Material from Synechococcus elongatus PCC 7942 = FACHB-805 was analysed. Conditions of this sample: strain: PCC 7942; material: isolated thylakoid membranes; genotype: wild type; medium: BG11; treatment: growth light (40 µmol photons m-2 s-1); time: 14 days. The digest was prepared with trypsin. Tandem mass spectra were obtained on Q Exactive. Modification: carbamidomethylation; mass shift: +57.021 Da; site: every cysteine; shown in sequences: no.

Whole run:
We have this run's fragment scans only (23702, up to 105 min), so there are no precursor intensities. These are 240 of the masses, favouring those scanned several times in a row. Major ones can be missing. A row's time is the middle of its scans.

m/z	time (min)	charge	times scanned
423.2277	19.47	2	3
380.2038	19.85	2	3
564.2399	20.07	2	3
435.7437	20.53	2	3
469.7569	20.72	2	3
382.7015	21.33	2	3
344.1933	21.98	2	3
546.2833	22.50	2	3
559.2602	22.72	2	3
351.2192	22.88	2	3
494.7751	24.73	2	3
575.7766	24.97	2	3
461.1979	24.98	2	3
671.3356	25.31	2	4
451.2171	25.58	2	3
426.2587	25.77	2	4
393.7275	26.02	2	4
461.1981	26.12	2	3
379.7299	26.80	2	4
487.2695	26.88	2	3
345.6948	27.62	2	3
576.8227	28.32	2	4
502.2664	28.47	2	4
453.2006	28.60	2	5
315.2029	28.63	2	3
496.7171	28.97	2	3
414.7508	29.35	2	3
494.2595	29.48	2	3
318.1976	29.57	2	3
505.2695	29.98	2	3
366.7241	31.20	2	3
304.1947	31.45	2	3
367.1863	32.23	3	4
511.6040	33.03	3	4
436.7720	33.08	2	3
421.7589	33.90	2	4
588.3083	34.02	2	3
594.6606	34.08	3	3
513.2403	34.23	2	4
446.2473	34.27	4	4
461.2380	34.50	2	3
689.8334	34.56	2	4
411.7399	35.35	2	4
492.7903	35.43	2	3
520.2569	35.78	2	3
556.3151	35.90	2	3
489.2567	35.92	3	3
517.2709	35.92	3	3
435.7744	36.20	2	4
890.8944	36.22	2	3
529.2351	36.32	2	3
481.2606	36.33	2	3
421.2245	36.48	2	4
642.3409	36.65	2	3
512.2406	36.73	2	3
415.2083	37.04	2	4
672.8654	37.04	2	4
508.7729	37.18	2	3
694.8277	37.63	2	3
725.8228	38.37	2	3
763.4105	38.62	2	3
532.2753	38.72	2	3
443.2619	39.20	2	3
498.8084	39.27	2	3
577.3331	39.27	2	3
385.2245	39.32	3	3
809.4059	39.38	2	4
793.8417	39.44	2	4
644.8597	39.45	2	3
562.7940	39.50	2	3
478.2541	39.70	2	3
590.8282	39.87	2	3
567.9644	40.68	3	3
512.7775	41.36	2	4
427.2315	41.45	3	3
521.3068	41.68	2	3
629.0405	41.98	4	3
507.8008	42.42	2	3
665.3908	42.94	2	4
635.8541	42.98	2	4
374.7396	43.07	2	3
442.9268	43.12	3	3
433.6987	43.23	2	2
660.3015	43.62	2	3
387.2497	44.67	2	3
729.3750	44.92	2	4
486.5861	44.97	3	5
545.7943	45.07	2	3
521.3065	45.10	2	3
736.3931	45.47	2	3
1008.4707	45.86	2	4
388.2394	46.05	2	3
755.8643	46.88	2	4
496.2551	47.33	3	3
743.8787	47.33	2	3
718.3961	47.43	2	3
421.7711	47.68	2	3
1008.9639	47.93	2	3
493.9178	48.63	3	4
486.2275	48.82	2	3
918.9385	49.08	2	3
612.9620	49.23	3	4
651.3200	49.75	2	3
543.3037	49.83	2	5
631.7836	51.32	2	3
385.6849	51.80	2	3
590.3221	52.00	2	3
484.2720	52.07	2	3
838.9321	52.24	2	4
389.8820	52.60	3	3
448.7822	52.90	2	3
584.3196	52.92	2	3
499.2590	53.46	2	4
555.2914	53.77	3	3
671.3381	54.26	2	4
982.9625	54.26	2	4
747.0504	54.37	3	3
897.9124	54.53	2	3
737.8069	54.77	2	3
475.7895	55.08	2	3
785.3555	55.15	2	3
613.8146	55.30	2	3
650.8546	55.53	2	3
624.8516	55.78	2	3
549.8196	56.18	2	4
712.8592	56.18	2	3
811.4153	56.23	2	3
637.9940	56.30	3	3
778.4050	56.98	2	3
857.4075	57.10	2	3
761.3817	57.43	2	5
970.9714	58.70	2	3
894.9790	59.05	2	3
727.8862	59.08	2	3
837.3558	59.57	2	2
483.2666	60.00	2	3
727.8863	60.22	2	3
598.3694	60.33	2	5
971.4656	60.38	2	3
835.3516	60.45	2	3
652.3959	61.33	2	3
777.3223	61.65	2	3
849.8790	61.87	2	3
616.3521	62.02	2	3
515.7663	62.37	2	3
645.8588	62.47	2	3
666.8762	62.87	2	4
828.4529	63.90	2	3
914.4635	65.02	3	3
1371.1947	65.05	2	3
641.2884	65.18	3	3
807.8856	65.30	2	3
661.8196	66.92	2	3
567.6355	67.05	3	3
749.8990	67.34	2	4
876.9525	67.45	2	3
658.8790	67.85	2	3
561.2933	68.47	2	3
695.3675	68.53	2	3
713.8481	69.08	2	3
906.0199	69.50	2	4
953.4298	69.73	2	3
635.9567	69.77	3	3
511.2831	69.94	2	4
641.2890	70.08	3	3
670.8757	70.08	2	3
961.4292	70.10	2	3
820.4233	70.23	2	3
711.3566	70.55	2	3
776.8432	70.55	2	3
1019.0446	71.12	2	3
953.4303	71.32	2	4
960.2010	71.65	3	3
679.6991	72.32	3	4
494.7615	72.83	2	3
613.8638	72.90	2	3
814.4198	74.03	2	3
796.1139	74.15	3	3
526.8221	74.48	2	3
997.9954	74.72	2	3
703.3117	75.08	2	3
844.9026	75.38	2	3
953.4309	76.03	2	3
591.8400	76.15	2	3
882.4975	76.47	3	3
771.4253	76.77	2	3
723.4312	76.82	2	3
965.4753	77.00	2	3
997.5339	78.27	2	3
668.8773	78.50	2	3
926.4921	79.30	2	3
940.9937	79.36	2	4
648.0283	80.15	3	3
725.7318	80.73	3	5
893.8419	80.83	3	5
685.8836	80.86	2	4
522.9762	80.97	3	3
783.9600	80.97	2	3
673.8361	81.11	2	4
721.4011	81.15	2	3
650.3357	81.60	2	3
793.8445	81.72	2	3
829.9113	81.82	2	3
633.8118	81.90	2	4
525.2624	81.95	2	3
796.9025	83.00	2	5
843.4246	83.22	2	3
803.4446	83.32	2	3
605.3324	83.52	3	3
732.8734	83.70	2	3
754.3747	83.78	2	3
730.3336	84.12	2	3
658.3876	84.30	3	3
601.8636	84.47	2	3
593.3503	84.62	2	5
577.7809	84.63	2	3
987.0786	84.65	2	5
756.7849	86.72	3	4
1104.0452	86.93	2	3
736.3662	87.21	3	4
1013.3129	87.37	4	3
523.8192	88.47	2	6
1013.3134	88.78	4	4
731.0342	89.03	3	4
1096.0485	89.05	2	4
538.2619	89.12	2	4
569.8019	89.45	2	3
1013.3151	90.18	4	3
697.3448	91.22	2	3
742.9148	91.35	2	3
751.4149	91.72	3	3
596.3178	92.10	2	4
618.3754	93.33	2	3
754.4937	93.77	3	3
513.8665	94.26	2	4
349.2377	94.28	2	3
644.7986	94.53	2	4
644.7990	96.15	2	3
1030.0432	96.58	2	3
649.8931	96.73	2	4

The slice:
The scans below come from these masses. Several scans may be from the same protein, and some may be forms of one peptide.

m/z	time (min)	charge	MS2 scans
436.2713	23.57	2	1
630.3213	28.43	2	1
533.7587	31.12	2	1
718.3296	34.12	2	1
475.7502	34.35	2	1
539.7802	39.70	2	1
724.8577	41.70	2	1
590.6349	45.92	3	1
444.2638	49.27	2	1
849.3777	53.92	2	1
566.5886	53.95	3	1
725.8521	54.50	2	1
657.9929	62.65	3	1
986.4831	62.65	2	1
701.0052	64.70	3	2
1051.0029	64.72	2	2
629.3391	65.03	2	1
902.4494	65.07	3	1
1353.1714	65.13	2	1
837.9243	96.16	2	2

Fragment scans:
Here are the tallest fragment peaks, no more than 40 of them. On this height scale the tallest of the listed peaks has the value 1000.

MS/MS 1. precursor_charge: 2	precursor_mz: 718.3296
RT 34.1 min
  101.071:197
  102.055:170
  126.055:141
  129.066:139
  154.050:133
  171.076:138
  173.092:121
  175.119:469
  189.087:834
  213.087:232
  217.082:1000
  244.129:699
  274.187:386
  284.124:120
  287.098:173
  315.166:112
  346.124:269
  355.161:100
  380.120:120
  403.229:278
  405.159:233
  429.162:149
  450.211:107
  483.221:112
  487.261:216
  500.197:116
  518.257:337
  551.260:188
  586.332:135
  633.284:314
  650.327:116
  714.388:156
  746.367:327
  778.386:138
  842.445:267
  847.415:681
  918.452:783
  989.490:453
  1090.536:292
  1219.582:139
Potential peptides:
1) SEETAATIDDEVR, 99%
Ion assignments: 102.06 immonium E, 173.09 int TA, 175.12 y1, 189.09 a2, 217.08 b2, 244.13 int TAA, 274.19 y2, 346.12 b3, 403.23 y3, 429.16 b4-H2O, 500.20 b5-H2O, 518.26 y4, 633.28 y5, 746.37 y6, 847.42 y7, 918.45 y8, 989.49 y9, 1090.54 y10, 1219.58 y11

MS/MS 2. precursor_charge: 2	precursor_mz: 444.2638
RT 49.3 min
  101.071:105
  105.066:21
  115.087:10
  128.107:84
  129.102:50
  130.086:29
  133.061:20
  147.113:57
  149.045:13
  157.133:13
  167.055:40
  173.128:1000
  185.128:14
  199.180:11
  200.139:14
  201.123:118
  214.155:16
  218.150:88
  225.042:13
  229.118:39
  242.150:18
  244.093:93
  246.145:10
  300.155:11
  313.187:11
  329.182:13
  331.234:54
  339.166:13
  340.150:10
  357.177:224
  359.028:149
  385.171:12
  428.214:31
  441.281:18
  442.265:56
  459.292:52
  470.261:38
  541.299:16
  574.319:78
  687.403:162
Potential peptides:
1) SILDQLAK, 99%
Ion assignments: 101.07 immonium Q, 129.10 y1-H2O, 130.09 y1-NH3, 147.11 y1, 157.13 int LA-CO, 173.13 a2, 185.13 int LA, 200.14 y2-H2O, 201.12 b2, 214.16 int QL-CO, 218.15 y2, 229.12 int LD, 242.15 int QL, 244.09 int DQ, 313.19 int QLA, 331.23 y3, 357.18 int LDQ, 428.21 int DQLA, 441.28 y4-H2O, 442.27 y4-NH3, 459.29 y4, 470.26 int ILDQ, 574.32 y5, 687.40 y6

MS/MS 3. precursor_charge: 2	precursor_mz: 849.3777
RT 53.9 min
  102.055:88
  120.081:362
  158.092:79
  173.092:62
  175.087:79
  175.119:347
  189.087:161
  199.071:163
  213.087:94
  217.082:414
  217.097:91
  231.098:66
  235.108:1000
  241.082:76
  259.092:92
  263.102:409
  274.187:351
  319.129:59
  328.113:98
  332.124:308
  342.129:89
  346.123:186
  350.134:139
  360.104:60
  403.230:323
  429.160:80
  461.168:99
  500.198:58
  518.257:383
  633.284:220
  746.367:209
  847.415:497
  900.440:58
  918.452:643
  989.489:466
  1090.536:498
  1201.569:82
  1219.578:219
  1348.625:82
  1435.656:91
Compared with scan 1, the neutral mass is about 262.10 Da heavier. The peaks in common include scan 1's y4, y5, y6, y7, y8, y9, y10 and y11.
Potential peptides:
1) DFSEETAATIDDEVR, 99%
Ion assignments: 102.06 immonium E, 120.08 immonium F, 158.09 y1-NH3, 173.09 int TA, 175.12 y1, 189.09 int SE-CO, 199.07 int SE-H2O, 213.09 int ET-H2O, 217.08 int SE, 231.10 int ET, 235.11 a2, 241.08 int EE-H2O, 259.09 int EE, 263.10 b2, 274.19 y2, 328.11 int SEE-H2O, 332.12 b3-H2O, 346.12 int SEE, 350.13 b3, 360.10 int DDE, 403.23 y3, 461.17 b4-H2O, 518.26 y4, 633.28 y5, 746.37 y6, 847.42 y7, 900.44 y8-H2O, 918.45 y8, 989.49 y9, 1090.54 y10, 1201.57 y11-H2O, 1219.58 y11, 1348.63 y12, 1435.66 y13

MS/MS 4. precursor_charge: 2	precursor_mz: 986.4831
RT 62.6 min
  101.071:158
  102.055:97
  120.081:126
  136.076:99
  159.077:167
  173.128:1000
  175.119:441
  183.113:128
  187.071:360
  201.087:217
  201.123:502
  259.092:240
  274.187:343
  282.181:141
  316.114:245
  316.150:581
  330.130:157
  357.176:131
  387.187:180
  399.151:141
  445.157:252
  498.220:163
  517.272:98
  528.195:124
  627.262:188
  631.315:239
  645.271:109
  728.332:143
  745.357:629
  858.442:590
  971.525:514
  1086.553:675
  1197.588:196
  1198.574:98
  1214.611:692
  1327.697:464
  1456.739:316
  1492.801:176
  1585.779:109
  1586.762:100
Potential peptides:
1) TVDAEELQDLLNNNEVR, 99%
Ion assignments: 101.07 immonium Q, 102.06 immonium E, 159.08 int DA-CO, 173.13 a2, 175.12 y1, 183.11 b2-H2O, 187.07 int DA, 201.09 int AE, 201.12 b2, 259.09 int EE, 274.19 y2, 316.11 int DAE, 316.15 b3, 330.13 int AEE, 357.18 int LQD, 387.19 b4, 445.16 int DAEE, 498.22 b5-H2O, 517.27 y4, 627.26 b6-H2O, 631.32 y5, 645.27 b6, 728.33 y6-NH3, 745.36 y6, 858.44 y7, 971.53 y8, 1086.55 y9, 1197.59 y10-NH3, 1214.61 y10, 1327.70 y11, 1456.74 y12, 1585.78 y13

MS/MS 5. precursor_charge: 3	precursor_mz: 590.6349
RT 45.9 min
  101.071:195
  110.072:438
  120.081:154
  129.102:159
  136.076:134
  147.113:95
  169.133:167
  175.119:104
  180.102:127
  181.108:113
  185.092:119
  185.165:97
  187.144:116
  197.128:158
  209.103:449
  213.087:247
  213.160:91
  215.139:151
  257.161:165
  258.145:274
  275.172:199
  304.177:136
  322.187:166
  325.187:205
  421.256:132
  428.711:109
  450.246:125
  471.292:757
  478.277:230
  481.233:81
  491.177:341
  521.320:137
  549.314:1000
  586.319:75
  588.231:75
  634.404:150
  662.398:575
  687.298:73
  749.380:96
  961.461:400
Potential peptides:
1) HALVGALM[Oxidation]PDYDPVQK, 99%
Ion assignments: 101.07 immonium Q, 110.07 immonium H, 129.10 y1-H2O, 136.08 immonium Y, 147.11 y1, 169.13 int PV-CO, 181.11 a2, 185.09 int PD-CO, 185.17 int LV-CO, 197.13 int PV, 209.10 b2, 213.09 int PD, 213.16 int LV, 257.16 y2-H2O, 258.15 y2-NH3, 275.17 y2, 304.18 b3-H2O, 322.19 b3, 325.19 int PVQ, 421.26 b4, 471.29 y4, 478.28 b5, 481.23 y8^2, 491.18 int PDYD, 521.32 a6, 549.31 b6, 586.32 y5, 588.23 int PDYDP, 634.40 a7, 662.40 b7, 687.30 int PDYDPV, 749.38 y6, 961.46 y8

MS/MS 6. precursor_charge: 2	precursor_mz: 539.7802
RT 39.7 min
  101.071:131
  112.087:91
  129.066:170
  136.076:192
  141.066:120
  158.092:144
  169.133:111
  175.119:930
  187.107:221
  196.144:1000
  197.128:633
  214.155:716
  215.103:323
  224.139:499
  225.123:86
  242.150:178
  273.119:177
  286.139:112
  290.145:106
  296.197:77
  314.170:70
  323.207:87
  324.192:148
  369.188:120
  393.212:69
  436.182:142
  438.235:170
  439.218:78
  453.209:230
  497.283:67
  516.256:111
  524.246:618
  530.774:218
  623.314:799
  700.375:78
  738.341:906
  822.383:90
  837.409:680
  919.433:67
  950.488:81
Potential peptides:
1) QLVDVAYDR, 99%
Ion assignments: 101.07 a1, 112.09 immonium R-NH3, 136.08 immonium Y, 158.09 y1-NH3, 175.12 y1, 187.11 int VD-CO, 214.16 a2, 215.10 int VD, 224.14 b2-H2O, 225.12 b2-NH3, 242.15 b2, 273.12 y2-NH3, 286.14 int DVA, 290.15 y2, 314.17 int VDV, 323.21 b3-H2O, 324.19 b3-NH3, 436.18 y3-NH3, 438.24 b4-H2O, 439.22 b4-NH3, 453.21 y3, 524.25 y4, 530.77 precursor-H2O^2, 623.31 y5, 738.34 y6, 837.41 y7, 950.49 y8
Apparently also in the isolation window: RPDFIAPGGNAYGQR, charge 3, m/z 540.27; its peaks: 369.19 b3, 516.26 b4, 700.38 b6, 822.38 y8, 919.43 y9

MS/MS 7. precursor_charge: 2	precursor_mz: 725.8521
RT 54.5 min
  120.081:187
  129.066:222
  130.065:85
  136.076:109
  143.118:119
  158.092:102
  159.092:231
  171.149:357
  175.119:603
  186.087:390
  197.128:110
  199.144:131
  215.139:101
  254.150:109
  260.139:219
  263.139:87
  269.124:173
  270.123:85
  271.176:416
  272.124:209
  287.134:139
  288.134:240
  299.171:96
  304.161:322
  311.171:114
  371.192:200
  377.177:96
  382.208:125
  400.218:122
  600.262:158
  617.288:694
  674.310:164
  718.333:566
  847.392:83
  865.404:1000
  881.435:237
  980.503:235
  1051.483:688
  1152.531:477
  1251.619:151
Potential peptides:
1) AGGLTWFTPSEER, 99%
Ion assignments: 120.08 immonium F, 129.07 b2, 158.09 a3, 159.09 immonium W, 175.12 y1, 186.09 b3, 197.13 int LT-H2O, 215.14 int LT, 260.14 int TW-CO, 270.12 int TW-H2O, 271.18 a4, 287.13 y2-NH3, 288.13 int TW, 299.17 b4, 304.16 y2, 382.21 b5-H2O, 400.22 b5, 600.26 y5-NH3, 617.29 y5, 718.33 y6, 847.39 y7-H2O, 865.40 y7, 1051.48 y8, 1152.53 y9

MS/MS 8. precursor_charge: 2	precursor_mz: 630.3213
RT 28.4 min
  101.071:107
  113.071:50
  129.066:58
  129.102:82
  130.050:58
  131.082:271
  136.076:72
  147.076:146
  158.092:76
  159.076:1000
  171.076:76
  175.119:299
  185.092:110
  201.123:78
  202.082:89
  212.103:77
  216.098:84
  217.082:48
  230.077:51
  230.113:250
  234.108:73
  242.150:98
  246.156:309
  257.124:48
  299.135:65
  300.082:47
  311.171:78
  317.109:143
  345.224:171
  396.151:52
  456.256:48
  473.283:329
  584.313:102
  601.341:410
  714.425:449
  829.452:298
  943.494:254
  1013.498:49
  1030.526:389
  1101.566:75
Potential peptides:
1) TGASNDLQQVAR, 99%
Ion assignments: 101.07 immonium Q, 129.07 int GA, 131.08 a2, 158.09 y1-NH3, 159.08 b2, 175.12 y1, 202.08 int SN, 212.10 b3-H2O, 216.10 int GAS, 230.08 int ND, 230.11 b3, 242.15 int LQ, 246.16 y2, 257.12 int QQ, 299.14 b4-H2O, 317.11 int SND, 345.22 y3, 456.26 y4-NH3, 473.28 y4, 584.31 y5-NH3, 601.34 y5, 714.43 y6, 829.45 y7, 943.49 y8, 1013.50 y9-NH3, 1030.53 y9, 1101.57 y10

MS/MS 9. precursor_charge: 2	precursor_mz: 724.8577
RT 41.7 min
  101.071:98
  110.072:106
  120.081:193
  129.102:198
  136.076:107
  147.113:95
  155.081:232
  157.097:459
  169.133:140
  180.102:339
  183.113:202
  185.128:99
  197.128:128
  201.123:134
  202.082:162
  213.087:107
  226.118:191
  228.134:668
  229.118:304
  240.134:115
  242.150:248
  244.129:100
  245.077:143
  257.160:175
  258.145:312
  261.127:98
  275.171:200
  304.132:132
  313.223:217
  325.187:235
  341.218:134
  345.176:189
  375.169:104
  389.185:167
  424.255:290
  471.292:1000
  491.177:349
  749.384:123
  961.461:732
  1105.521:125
Compared with scan 5, the neutral mass is about 321.18 Da lighter. Shared peaks include scan 5's y1, y2, y4, y6 and y8. Moved by the same mass: that scan's b5 to 157.10 (b2 here), b6 to 228.13 (b3 here), b7 to 341.22 (b4 here).
Potential peptides:
1) VGALM[Oxidation]PDYDPVQK, 99%
Ion assignments: 101.07 immonium Q, 129.10 a2, 136.08 immonium Y, 147.11 y1, 157.10 b2, 169.13 int PV-CO, 185.13 int AL, 197.13 int PV, 213.09 int PD, 228.13 b3, 242.15 int GAL, 257.16 y2-H2O, 258.15 y2-NH3, 261.13 int LM[Oxidation], 275.17 y2, 313.22 a4, 325.19 int PVQ, 341.22 b4, 389.19 int GALM[Oxidation], 424.26 b5-CH4SO, 471.29 y4, 491.18 int PDYD, 749.38 y6, 961.46 y8

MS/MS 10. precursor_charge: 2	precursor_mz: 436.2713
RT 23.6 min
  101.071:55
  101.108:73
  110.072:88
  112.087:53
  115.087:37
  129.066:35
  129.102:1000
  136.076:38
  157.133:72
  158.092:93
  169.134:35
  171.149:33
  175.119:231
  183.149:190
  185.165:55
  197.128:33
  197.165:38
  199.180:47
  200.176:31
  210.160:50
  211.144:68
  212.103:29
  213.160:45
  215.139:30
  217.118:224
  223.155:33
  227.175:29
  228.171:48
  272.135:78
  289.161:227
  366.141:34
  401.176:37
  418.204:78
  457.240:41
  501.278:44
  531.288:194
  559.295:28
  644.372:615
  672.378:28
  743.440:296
Potential peptides:
1) KVLIENR, 99%
Ion assignments: 101.11 a1, 112.09 immonium R-NH3, 158.09 y1-NH3, 175.12 y1, 185.17 int VL-CO, 199.18 int LI-CO, 200.18 a2, 210.16 b2-H2O, 211.14 b2-NH3, 213.16 int VL, 227.18 int LI, 228.17 b2, 272.14 y2-NH3, 289.16 y2, 401.18 y3-NH3, 418.20 y3, 531.29 y4, 644.37 y5, 743.44 y6

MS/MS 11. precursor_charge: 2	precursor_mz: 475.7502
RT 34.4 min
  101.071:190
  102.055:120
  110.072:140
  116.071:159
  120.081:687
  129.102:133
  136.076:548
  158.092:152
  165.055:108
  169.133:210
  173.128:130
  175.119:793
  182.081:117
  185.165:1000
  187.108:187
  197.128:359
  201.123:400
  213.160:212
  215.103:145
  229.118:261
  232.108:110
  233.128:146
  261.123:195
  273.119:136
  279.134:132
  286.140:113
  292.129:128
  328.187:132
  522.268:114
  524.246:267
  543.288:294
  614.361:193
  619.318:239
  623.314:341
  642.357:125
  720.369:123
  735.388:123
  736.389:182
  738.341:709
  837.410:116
Compared with scan 6, the neutral mass is about 128.06 Da lighter. Recurring here: scan 6's y1, y4, y5, y6 and y7.
Potential peptides:
1) LVDVAYDR, 99%
Ion assignments: 136.08 immonium Y, 158.09 y1-NH3, 175.12 y1, 185.17 a2, 187.11 int VD-CO, 213.16 b2, 215.10 int VD, 273.12 y2-NH3, 286.14 int DVA, 328.19 b3, 524.25 y4, 623.31 y5, 738.34 y6, 837.41 y7

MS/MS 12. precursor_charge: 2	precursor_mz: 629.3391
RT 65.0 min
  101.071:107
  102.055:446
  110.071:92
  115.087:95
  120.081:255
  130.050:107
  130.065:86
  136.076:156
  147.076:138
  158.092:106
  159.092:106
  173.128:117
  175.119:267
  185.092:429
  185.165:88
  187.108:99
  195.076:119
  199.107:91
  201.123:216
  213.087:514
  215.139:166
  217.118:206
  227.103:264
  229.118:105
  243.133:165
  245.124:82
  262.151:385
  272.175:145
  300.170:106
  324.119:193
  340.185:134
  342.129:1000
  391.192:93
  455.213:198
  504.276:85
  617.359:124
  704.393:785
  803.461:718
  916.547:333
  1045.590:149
Potential peptides:
1) DPELVSLLESR, 99%
Ion assignments: 102.06 immonium E, 158.09 y1-NH3, 173.13 int SL-CO, 175.12 y1, 185.09 a2, 187.11 int VS, 195.08 b2-H2O, 199.11 int PE-CO, 201.12 int SL, 213.09 b2, 215.14 int EL-CO, 227.10 int PE, 243.13 int EL, 245.12 y2-NH3, 262.15 y2, 324.12 b3-H2O, 340.19 int PEL, 342.13 b3, 391.19 y3, 455.21 b4, 504.28 y4, 617.36 y5, 704.39 y6, 803.46 y7, 916.55 y8, 1045.59 y9

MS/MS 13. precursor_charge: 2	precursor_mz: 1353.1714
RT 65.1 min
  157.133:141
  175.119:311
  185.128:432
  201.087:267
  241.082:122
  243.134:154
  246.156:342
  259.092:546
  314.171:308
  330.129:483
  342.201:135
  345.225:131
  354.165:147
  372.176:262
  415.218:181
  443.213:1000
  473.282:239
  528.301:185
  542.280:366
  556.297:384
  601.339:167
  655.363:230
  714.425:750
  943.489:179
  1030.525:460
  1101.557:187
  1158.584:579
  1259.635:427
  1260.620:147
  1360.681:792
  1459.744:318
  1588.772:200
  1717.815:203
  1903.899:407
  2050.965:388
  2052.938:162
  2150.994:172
Compared with scan 8, this peptide measures about 1445.70 Da heavier. Recurring here: scan 8's y2, y3, y4, y5, y6, y8, y9 and y10.
Potential peptides:
1) LAEEIVFGEEEVTTGASNDLQQVAR, 99%
Ion assignments: 157.13 a2, 175.12 y1, 185.13 b2, 201.09 int AE, 241.08 int EE-H2O, 243.13 int EI, 246.16 y2, 259.09 int EE, 314.17 b3, 330.13 int AEE, 342.20 int EIV, 345.23 y3, 354.17 int EEI-H2O, 372.18 int EEI, 415.22 a4, 443.21 b4, 473.28 y4, 528.30 a5, 556.30 b5, 601.34 y5, 655.36 b6, 714.43 y6, 943.49 y8, 1030.53 y9, 1101.56 y10, 1158.58 y11, 1259.64 y12, 1360.68 y13, 1459.74 y14, 1717.82 y16, 1903.90 y18, 2050.97 y19

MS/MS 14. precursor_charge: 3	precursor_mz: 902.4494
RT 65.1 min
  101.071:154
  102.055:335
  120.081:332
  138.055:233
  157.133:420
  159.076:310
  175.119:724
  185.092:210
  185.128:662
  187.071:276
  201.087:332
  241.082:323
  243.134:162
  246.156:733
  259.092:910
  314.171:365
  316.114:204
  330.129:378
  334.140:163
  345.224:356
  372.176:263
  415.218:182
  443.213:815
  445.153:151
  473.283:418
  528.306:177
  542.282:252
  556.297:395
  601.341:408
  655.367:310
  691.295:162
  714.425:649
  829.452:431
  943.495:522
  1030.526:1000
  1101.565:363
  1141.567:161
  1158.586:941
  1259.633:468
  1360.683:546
Same neutral mass as scan 13, at another charge and at about the same time. Shared peaks include that scan's y5, y6, y8, y9, y10, y11, y12 and y13.
Potential peptides:
1) LAEEIVFGEEEVTTGASNDLQQVAR, 99%
Ion assignments: 101.07 immonium Q, 102.06 immonium E, 120.08 immonium F, 157.13 a2, 159.08 int TG, 175.12 y1, 185.13 b2, 187.07 int GE, 201.09 int AE, 241.08 int EE-H2O, 243.13 int EI, 246.16 y2, 259.09 int EE, 314.17 b3, 316.11 int GEE, 330.13 int AEE, 334.14 int FGE, 345.22 y3, 372.18 int EEI, 415.22 a4, 443.21 b4, 445.15 int GEEE, 473.28 y4, 528.31 a5, 542.28 y10-H2O^2, 556.30 b5, 601.34 y5, 655.37 b6, 714.43 y6, 829.45 y7, 943.50 y8, 1030.53 y9, 1101.57 y10, 1141.57 y11-NH3, 1158.59 y11, 1259.63 y12, 1360.68 y13

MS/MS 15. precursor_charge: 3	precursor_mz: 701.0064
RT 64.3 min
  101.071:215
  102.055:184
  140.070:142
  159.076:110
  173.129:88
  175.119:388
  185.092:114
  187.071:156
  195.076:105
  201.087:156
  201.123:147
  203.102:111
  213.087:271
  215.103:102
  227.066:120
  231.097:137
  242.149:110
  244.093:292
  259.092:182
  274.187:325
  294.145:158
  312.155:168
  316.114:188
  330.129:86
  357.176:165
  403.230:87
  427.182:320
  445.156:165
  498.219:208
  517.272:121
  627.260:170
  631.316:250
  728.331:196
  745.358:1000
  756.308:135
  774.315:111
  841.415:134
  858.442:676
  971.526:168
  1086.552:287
Relative to scan 4, the neutral mass is about 129.05 Da heavier. The peaks in common include that scan's y1, y2, y4, y5, y6, y7, y8 and y9. Moved by the same mass: scan 4's b6 to 774.32 (b7 here).
Potential peptides:
1) ETVDAEELQDLLNNNEVR, 99%
Ion assignments: 101.07 immonium Q, 102.06 a1, 159.08 int DA-CO, 173.13 int TV-CO, 175.12 y1, 187.07 int DA, 201.09 int AE, 201.12 int TV, 203.10 a2, 213.09 b2-H2O, 215.10 int VD, 231.10 b2, 242.15 int LQ, 244.09 int QD, 259.09 int EE, 274.19 y2, 312.16 b3-H2O, 316.11 int DAE, 330.13 int AEE, 357.18 int LQD, 403.23 y3, 427.18 b4-H2O, 445.16 int DAEE, 498.22 b5-H2O, 517.27 y4, 627.26 b6-H2O, 631.32 y5, 728.33 y6-NH3, 745.36 y6, 756.31 b7-H2O, 774.32 b7, 841.42 y7-NH3, 858.44 y7, 971.53 y8, 1086.55 y9

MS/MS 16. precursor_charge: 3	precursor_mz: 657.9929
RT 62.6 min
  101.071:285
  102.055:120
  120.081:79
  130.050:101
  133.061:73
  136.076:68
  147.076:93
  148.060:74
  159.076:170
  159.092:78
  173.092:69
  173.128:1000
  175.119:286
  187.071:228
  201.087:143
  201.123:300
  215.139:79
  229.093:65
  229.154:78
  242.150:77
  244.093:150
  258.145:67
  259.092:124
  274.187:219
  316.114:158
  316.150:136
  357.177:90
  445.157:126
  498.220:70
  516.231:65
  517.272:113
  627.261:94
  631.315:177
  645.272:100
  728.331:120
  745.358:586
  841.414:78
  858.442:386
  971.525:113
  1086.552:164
Same neutral mass as scan 4, in a different charge state and at about the same time. Shared peaks include scan 4's y1, y2, y4, y5, y6, y7, y8 and y9.
Potential peptides:
1) TVDAEELQDLLNNNEVR, 99%
Ion assignments: 101.07 immonium Q, 102.06 immonium E, 159.08 int DA-CO, 173.09 int AE-CO, 173.13 a2, 175.12 y1, 187.07 int DA, 201.09 int AE, 201.12 b2, 229.09 int NN, 242.15 int LQ, 244.09 int QD, 259.09 int EE, 274.19 y2, 316.11 int DAE, 316.15 b3, 357.18 int LQD, 445.16 int DAEE, 498.22 b5-H2O, 516.23 b5, 517.27 y4, 627.26 b6-H2O, 631.32 y5, 645.27 b6, 728.33 y6-NH3, 745.36 y6, 841.41 y7-NH3, 858.44 y7, 971.53 y8, 1086.55 y9

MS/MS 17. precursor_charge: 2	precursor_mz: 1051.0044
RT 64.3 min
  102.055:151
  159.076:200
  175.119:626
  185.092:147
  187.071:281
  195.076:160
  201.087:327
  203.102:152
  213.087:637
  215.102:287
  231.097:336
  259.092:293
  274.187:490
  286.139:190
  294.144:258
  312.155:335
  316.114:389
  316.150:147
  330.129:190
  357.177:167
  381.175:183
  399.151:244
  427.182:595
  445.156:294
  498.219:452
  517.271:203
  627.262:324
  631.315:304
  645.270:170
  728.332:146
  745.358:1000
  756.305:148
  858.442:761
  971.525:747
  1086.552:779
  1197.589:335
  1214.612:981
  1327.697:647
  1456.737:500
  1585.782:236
The same neutral mass as scan 15, at another charge and at about the same time. Shared peaks include scan 15's y1, y2, y4, y5, y6, y7, y8 and y9.
Potential peptides:
1) ETVDAEELQDLLNNNEVR, 99%
Ion assignments: 102.06 a1, 159.08 int DA-CO, 175.12 y1, 187.07 int DA, 201.09 int AE, 203.10 a2, 213.09 b2-H2O, 215.10 int VD, 231.10 b2, 259.09 int EE, 274.19 y2, 286.14 int VDA, 312.16 b3-H2O, 316.11 int DAE, 316.15 int TVD, 330.13 int AEE, 357.18 int LQD, 427.18 b4-H2O, 445.16 int DAEE, 498.22 b5-H2O, 517.27 y4, 627.26 b6-H2O, 631.32 y5, 645.27 b6, 728.33 y6-NH3, 745.36 y6, 756.31 b7-H2O, 858.44 y7, 971.53 y8, 1086.55 y9, 1197.59 y10-NH3, 1214.61 y10, 1327.70 y11, 1456.74 y12, 1585.78 y13

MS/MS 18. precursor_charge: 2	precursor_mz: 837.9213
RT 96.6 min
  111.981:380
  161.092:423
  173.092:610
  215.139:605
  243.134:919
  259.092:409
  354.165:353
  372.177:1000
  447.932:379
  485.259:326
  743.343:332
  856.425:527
Potential peptides:
1) IEELEELISDLETAA, 90%
Ion assignments: 161.09 y2, 173.09 int TA, 215.14 a2, 243.13 b2, 259.09 int EE, 354.17 b3-H2O, 372.18 b3, 485.26 b4, 743.34 b6, 856.43 b7

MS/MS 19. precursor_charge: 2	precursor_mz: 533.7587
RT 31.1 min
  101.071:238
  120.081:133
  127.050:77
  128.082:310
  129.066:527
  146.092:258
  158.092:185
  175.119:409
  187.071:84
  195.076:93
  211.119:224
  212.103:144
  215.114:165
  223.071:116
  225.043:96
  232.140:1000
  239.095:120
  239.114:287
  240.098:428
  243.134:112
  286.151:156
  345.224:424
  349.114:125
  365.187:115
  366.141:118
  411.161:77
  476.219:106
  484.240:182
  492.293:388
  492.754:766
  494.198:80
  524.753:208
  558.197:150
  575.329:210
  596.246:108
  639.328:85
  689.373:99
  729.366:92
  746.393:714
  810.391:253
Potential peptides:
1) QQGNM[Oxidation]FLGR, 99%
Ion assignments: 101.07 a1, 120.08 immonium F, 158.09 y1-NH3, 175.12 y1, 215.11 y2-NH3, 232.14 y2, 239.11 b2-H2O, 240.10 b2-NH3, 286.15 a3, 345.22 y3, 411.16 b4-NH3, 492.29 y4, 524.75 precursor-H2O^2, 558.20 b5-NH3, 575.33 y5-CH4SO, 639.33 y5, 689.37 y6-CH4SO, 746.39 y7-CH4SO, 810.39 y7

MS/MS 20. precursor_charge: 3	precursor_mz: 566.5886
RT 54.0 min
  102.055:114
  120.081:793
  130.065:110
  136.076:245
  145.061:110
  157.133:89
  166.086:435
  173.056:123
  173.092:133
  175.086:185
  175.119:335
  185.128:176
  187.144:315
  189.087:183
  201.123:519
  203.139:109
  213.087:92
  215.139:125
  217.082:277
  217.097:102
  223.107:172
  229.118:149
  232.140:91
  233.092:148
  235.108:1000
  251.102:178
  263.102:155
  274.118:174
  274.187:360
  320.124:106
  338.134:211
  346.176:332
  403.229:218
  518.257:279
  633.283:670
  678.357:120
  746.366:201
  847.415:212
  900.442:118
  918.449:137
Same neutral mass as scan 3, at another charge and at about the same time. Shared peaks include that scan's y1, y2, y3, y4, y5, y6, y7 and y8.
Potential peptides:
1) DFSEETAATIDDEVR, 99%
Ion assignments: 102.06 immonium E, 120.08 immonium F, 173.09 int TA, 175.12 y1, 187.14 int TI-CO, 189.09 int SE-CO, 201.12 int ID-CO, 215.14 int TI, 217.08 int SE, 229.12 int ID, 235.11 a2, 263.10 b2, 274.19 y2, 403.23 y3, 518.26 y4, 633.28 y5, 746.37 y6, 847.42 y7, 900.44 y8-H2O, 918.45 y8

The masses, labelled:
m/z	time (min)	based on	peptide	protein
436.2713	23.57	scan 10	KVLIENR	ftsH
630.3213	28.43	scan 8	TGASNDLQQVAR	ftsH
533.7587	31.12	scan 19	QQGNM[Oxidation]FLGR	ftsH
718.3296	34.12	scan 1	SEETAATIDDEVR	ftsH
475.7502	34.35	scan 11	LVDVAYDR	ftsH
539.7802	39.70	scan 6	QLVDVAYDR	ftsH
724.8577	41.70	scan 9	VGALM[Oxidation]PDYDPVQK	ftsH
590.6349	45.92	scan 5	HALVGALM[Oxidation]PDYDPVQK	ftsH
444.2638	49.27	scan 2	SILDQLAK	ftsH
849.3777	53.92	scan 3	DFSEETAATIDDEVR	ftsH
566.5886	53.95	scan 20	DFSEETAATIDDEVR	ftsH
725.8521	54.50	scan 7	AGGLTWFTPSEER	ftsH
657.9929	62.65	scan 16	TVDAEELQDLLNNNEVR	ftsH
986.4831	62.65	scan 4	TVDAEELQDLLNNNEVR	ftsH
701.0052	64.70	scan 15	ETVDAEELQDLLNNNEVR	ftsH
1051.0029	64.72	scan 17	ETVDAEELQDLLNNNEVR	ftsH
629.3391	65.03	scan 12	DPELVSLLESR	hslO
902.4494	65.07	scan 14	LAEEIVFGEEEVTTGASNDLQQVAR	ftsH
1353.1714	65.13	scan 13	LAEEIVFGEEEVTTGASNDLQQVAR	ftsH
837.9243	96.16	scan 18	IEELEELISDLETAA	hslO

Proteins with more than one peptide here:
- Scans 1, 2, 3, 4, 5, 6, 7, 8, 9, 10, 11, 13, 14, 15, 16, 17, 19 and 20: 14 peptides of ATP-dependent zinc metalloprotease FtsH (ftsH, Q31RJ0). These scans cover residues 424-439, 448-460, 483-507, 530-538, 545-568, 571-585 and 591-608 of its 613 residues.
- Scans 12 and 18: 2 peptides of 33 kDa chaperonin (hslO, Q31QS8). These scans cover residues 186-196 and 283-297 of its 297 residues.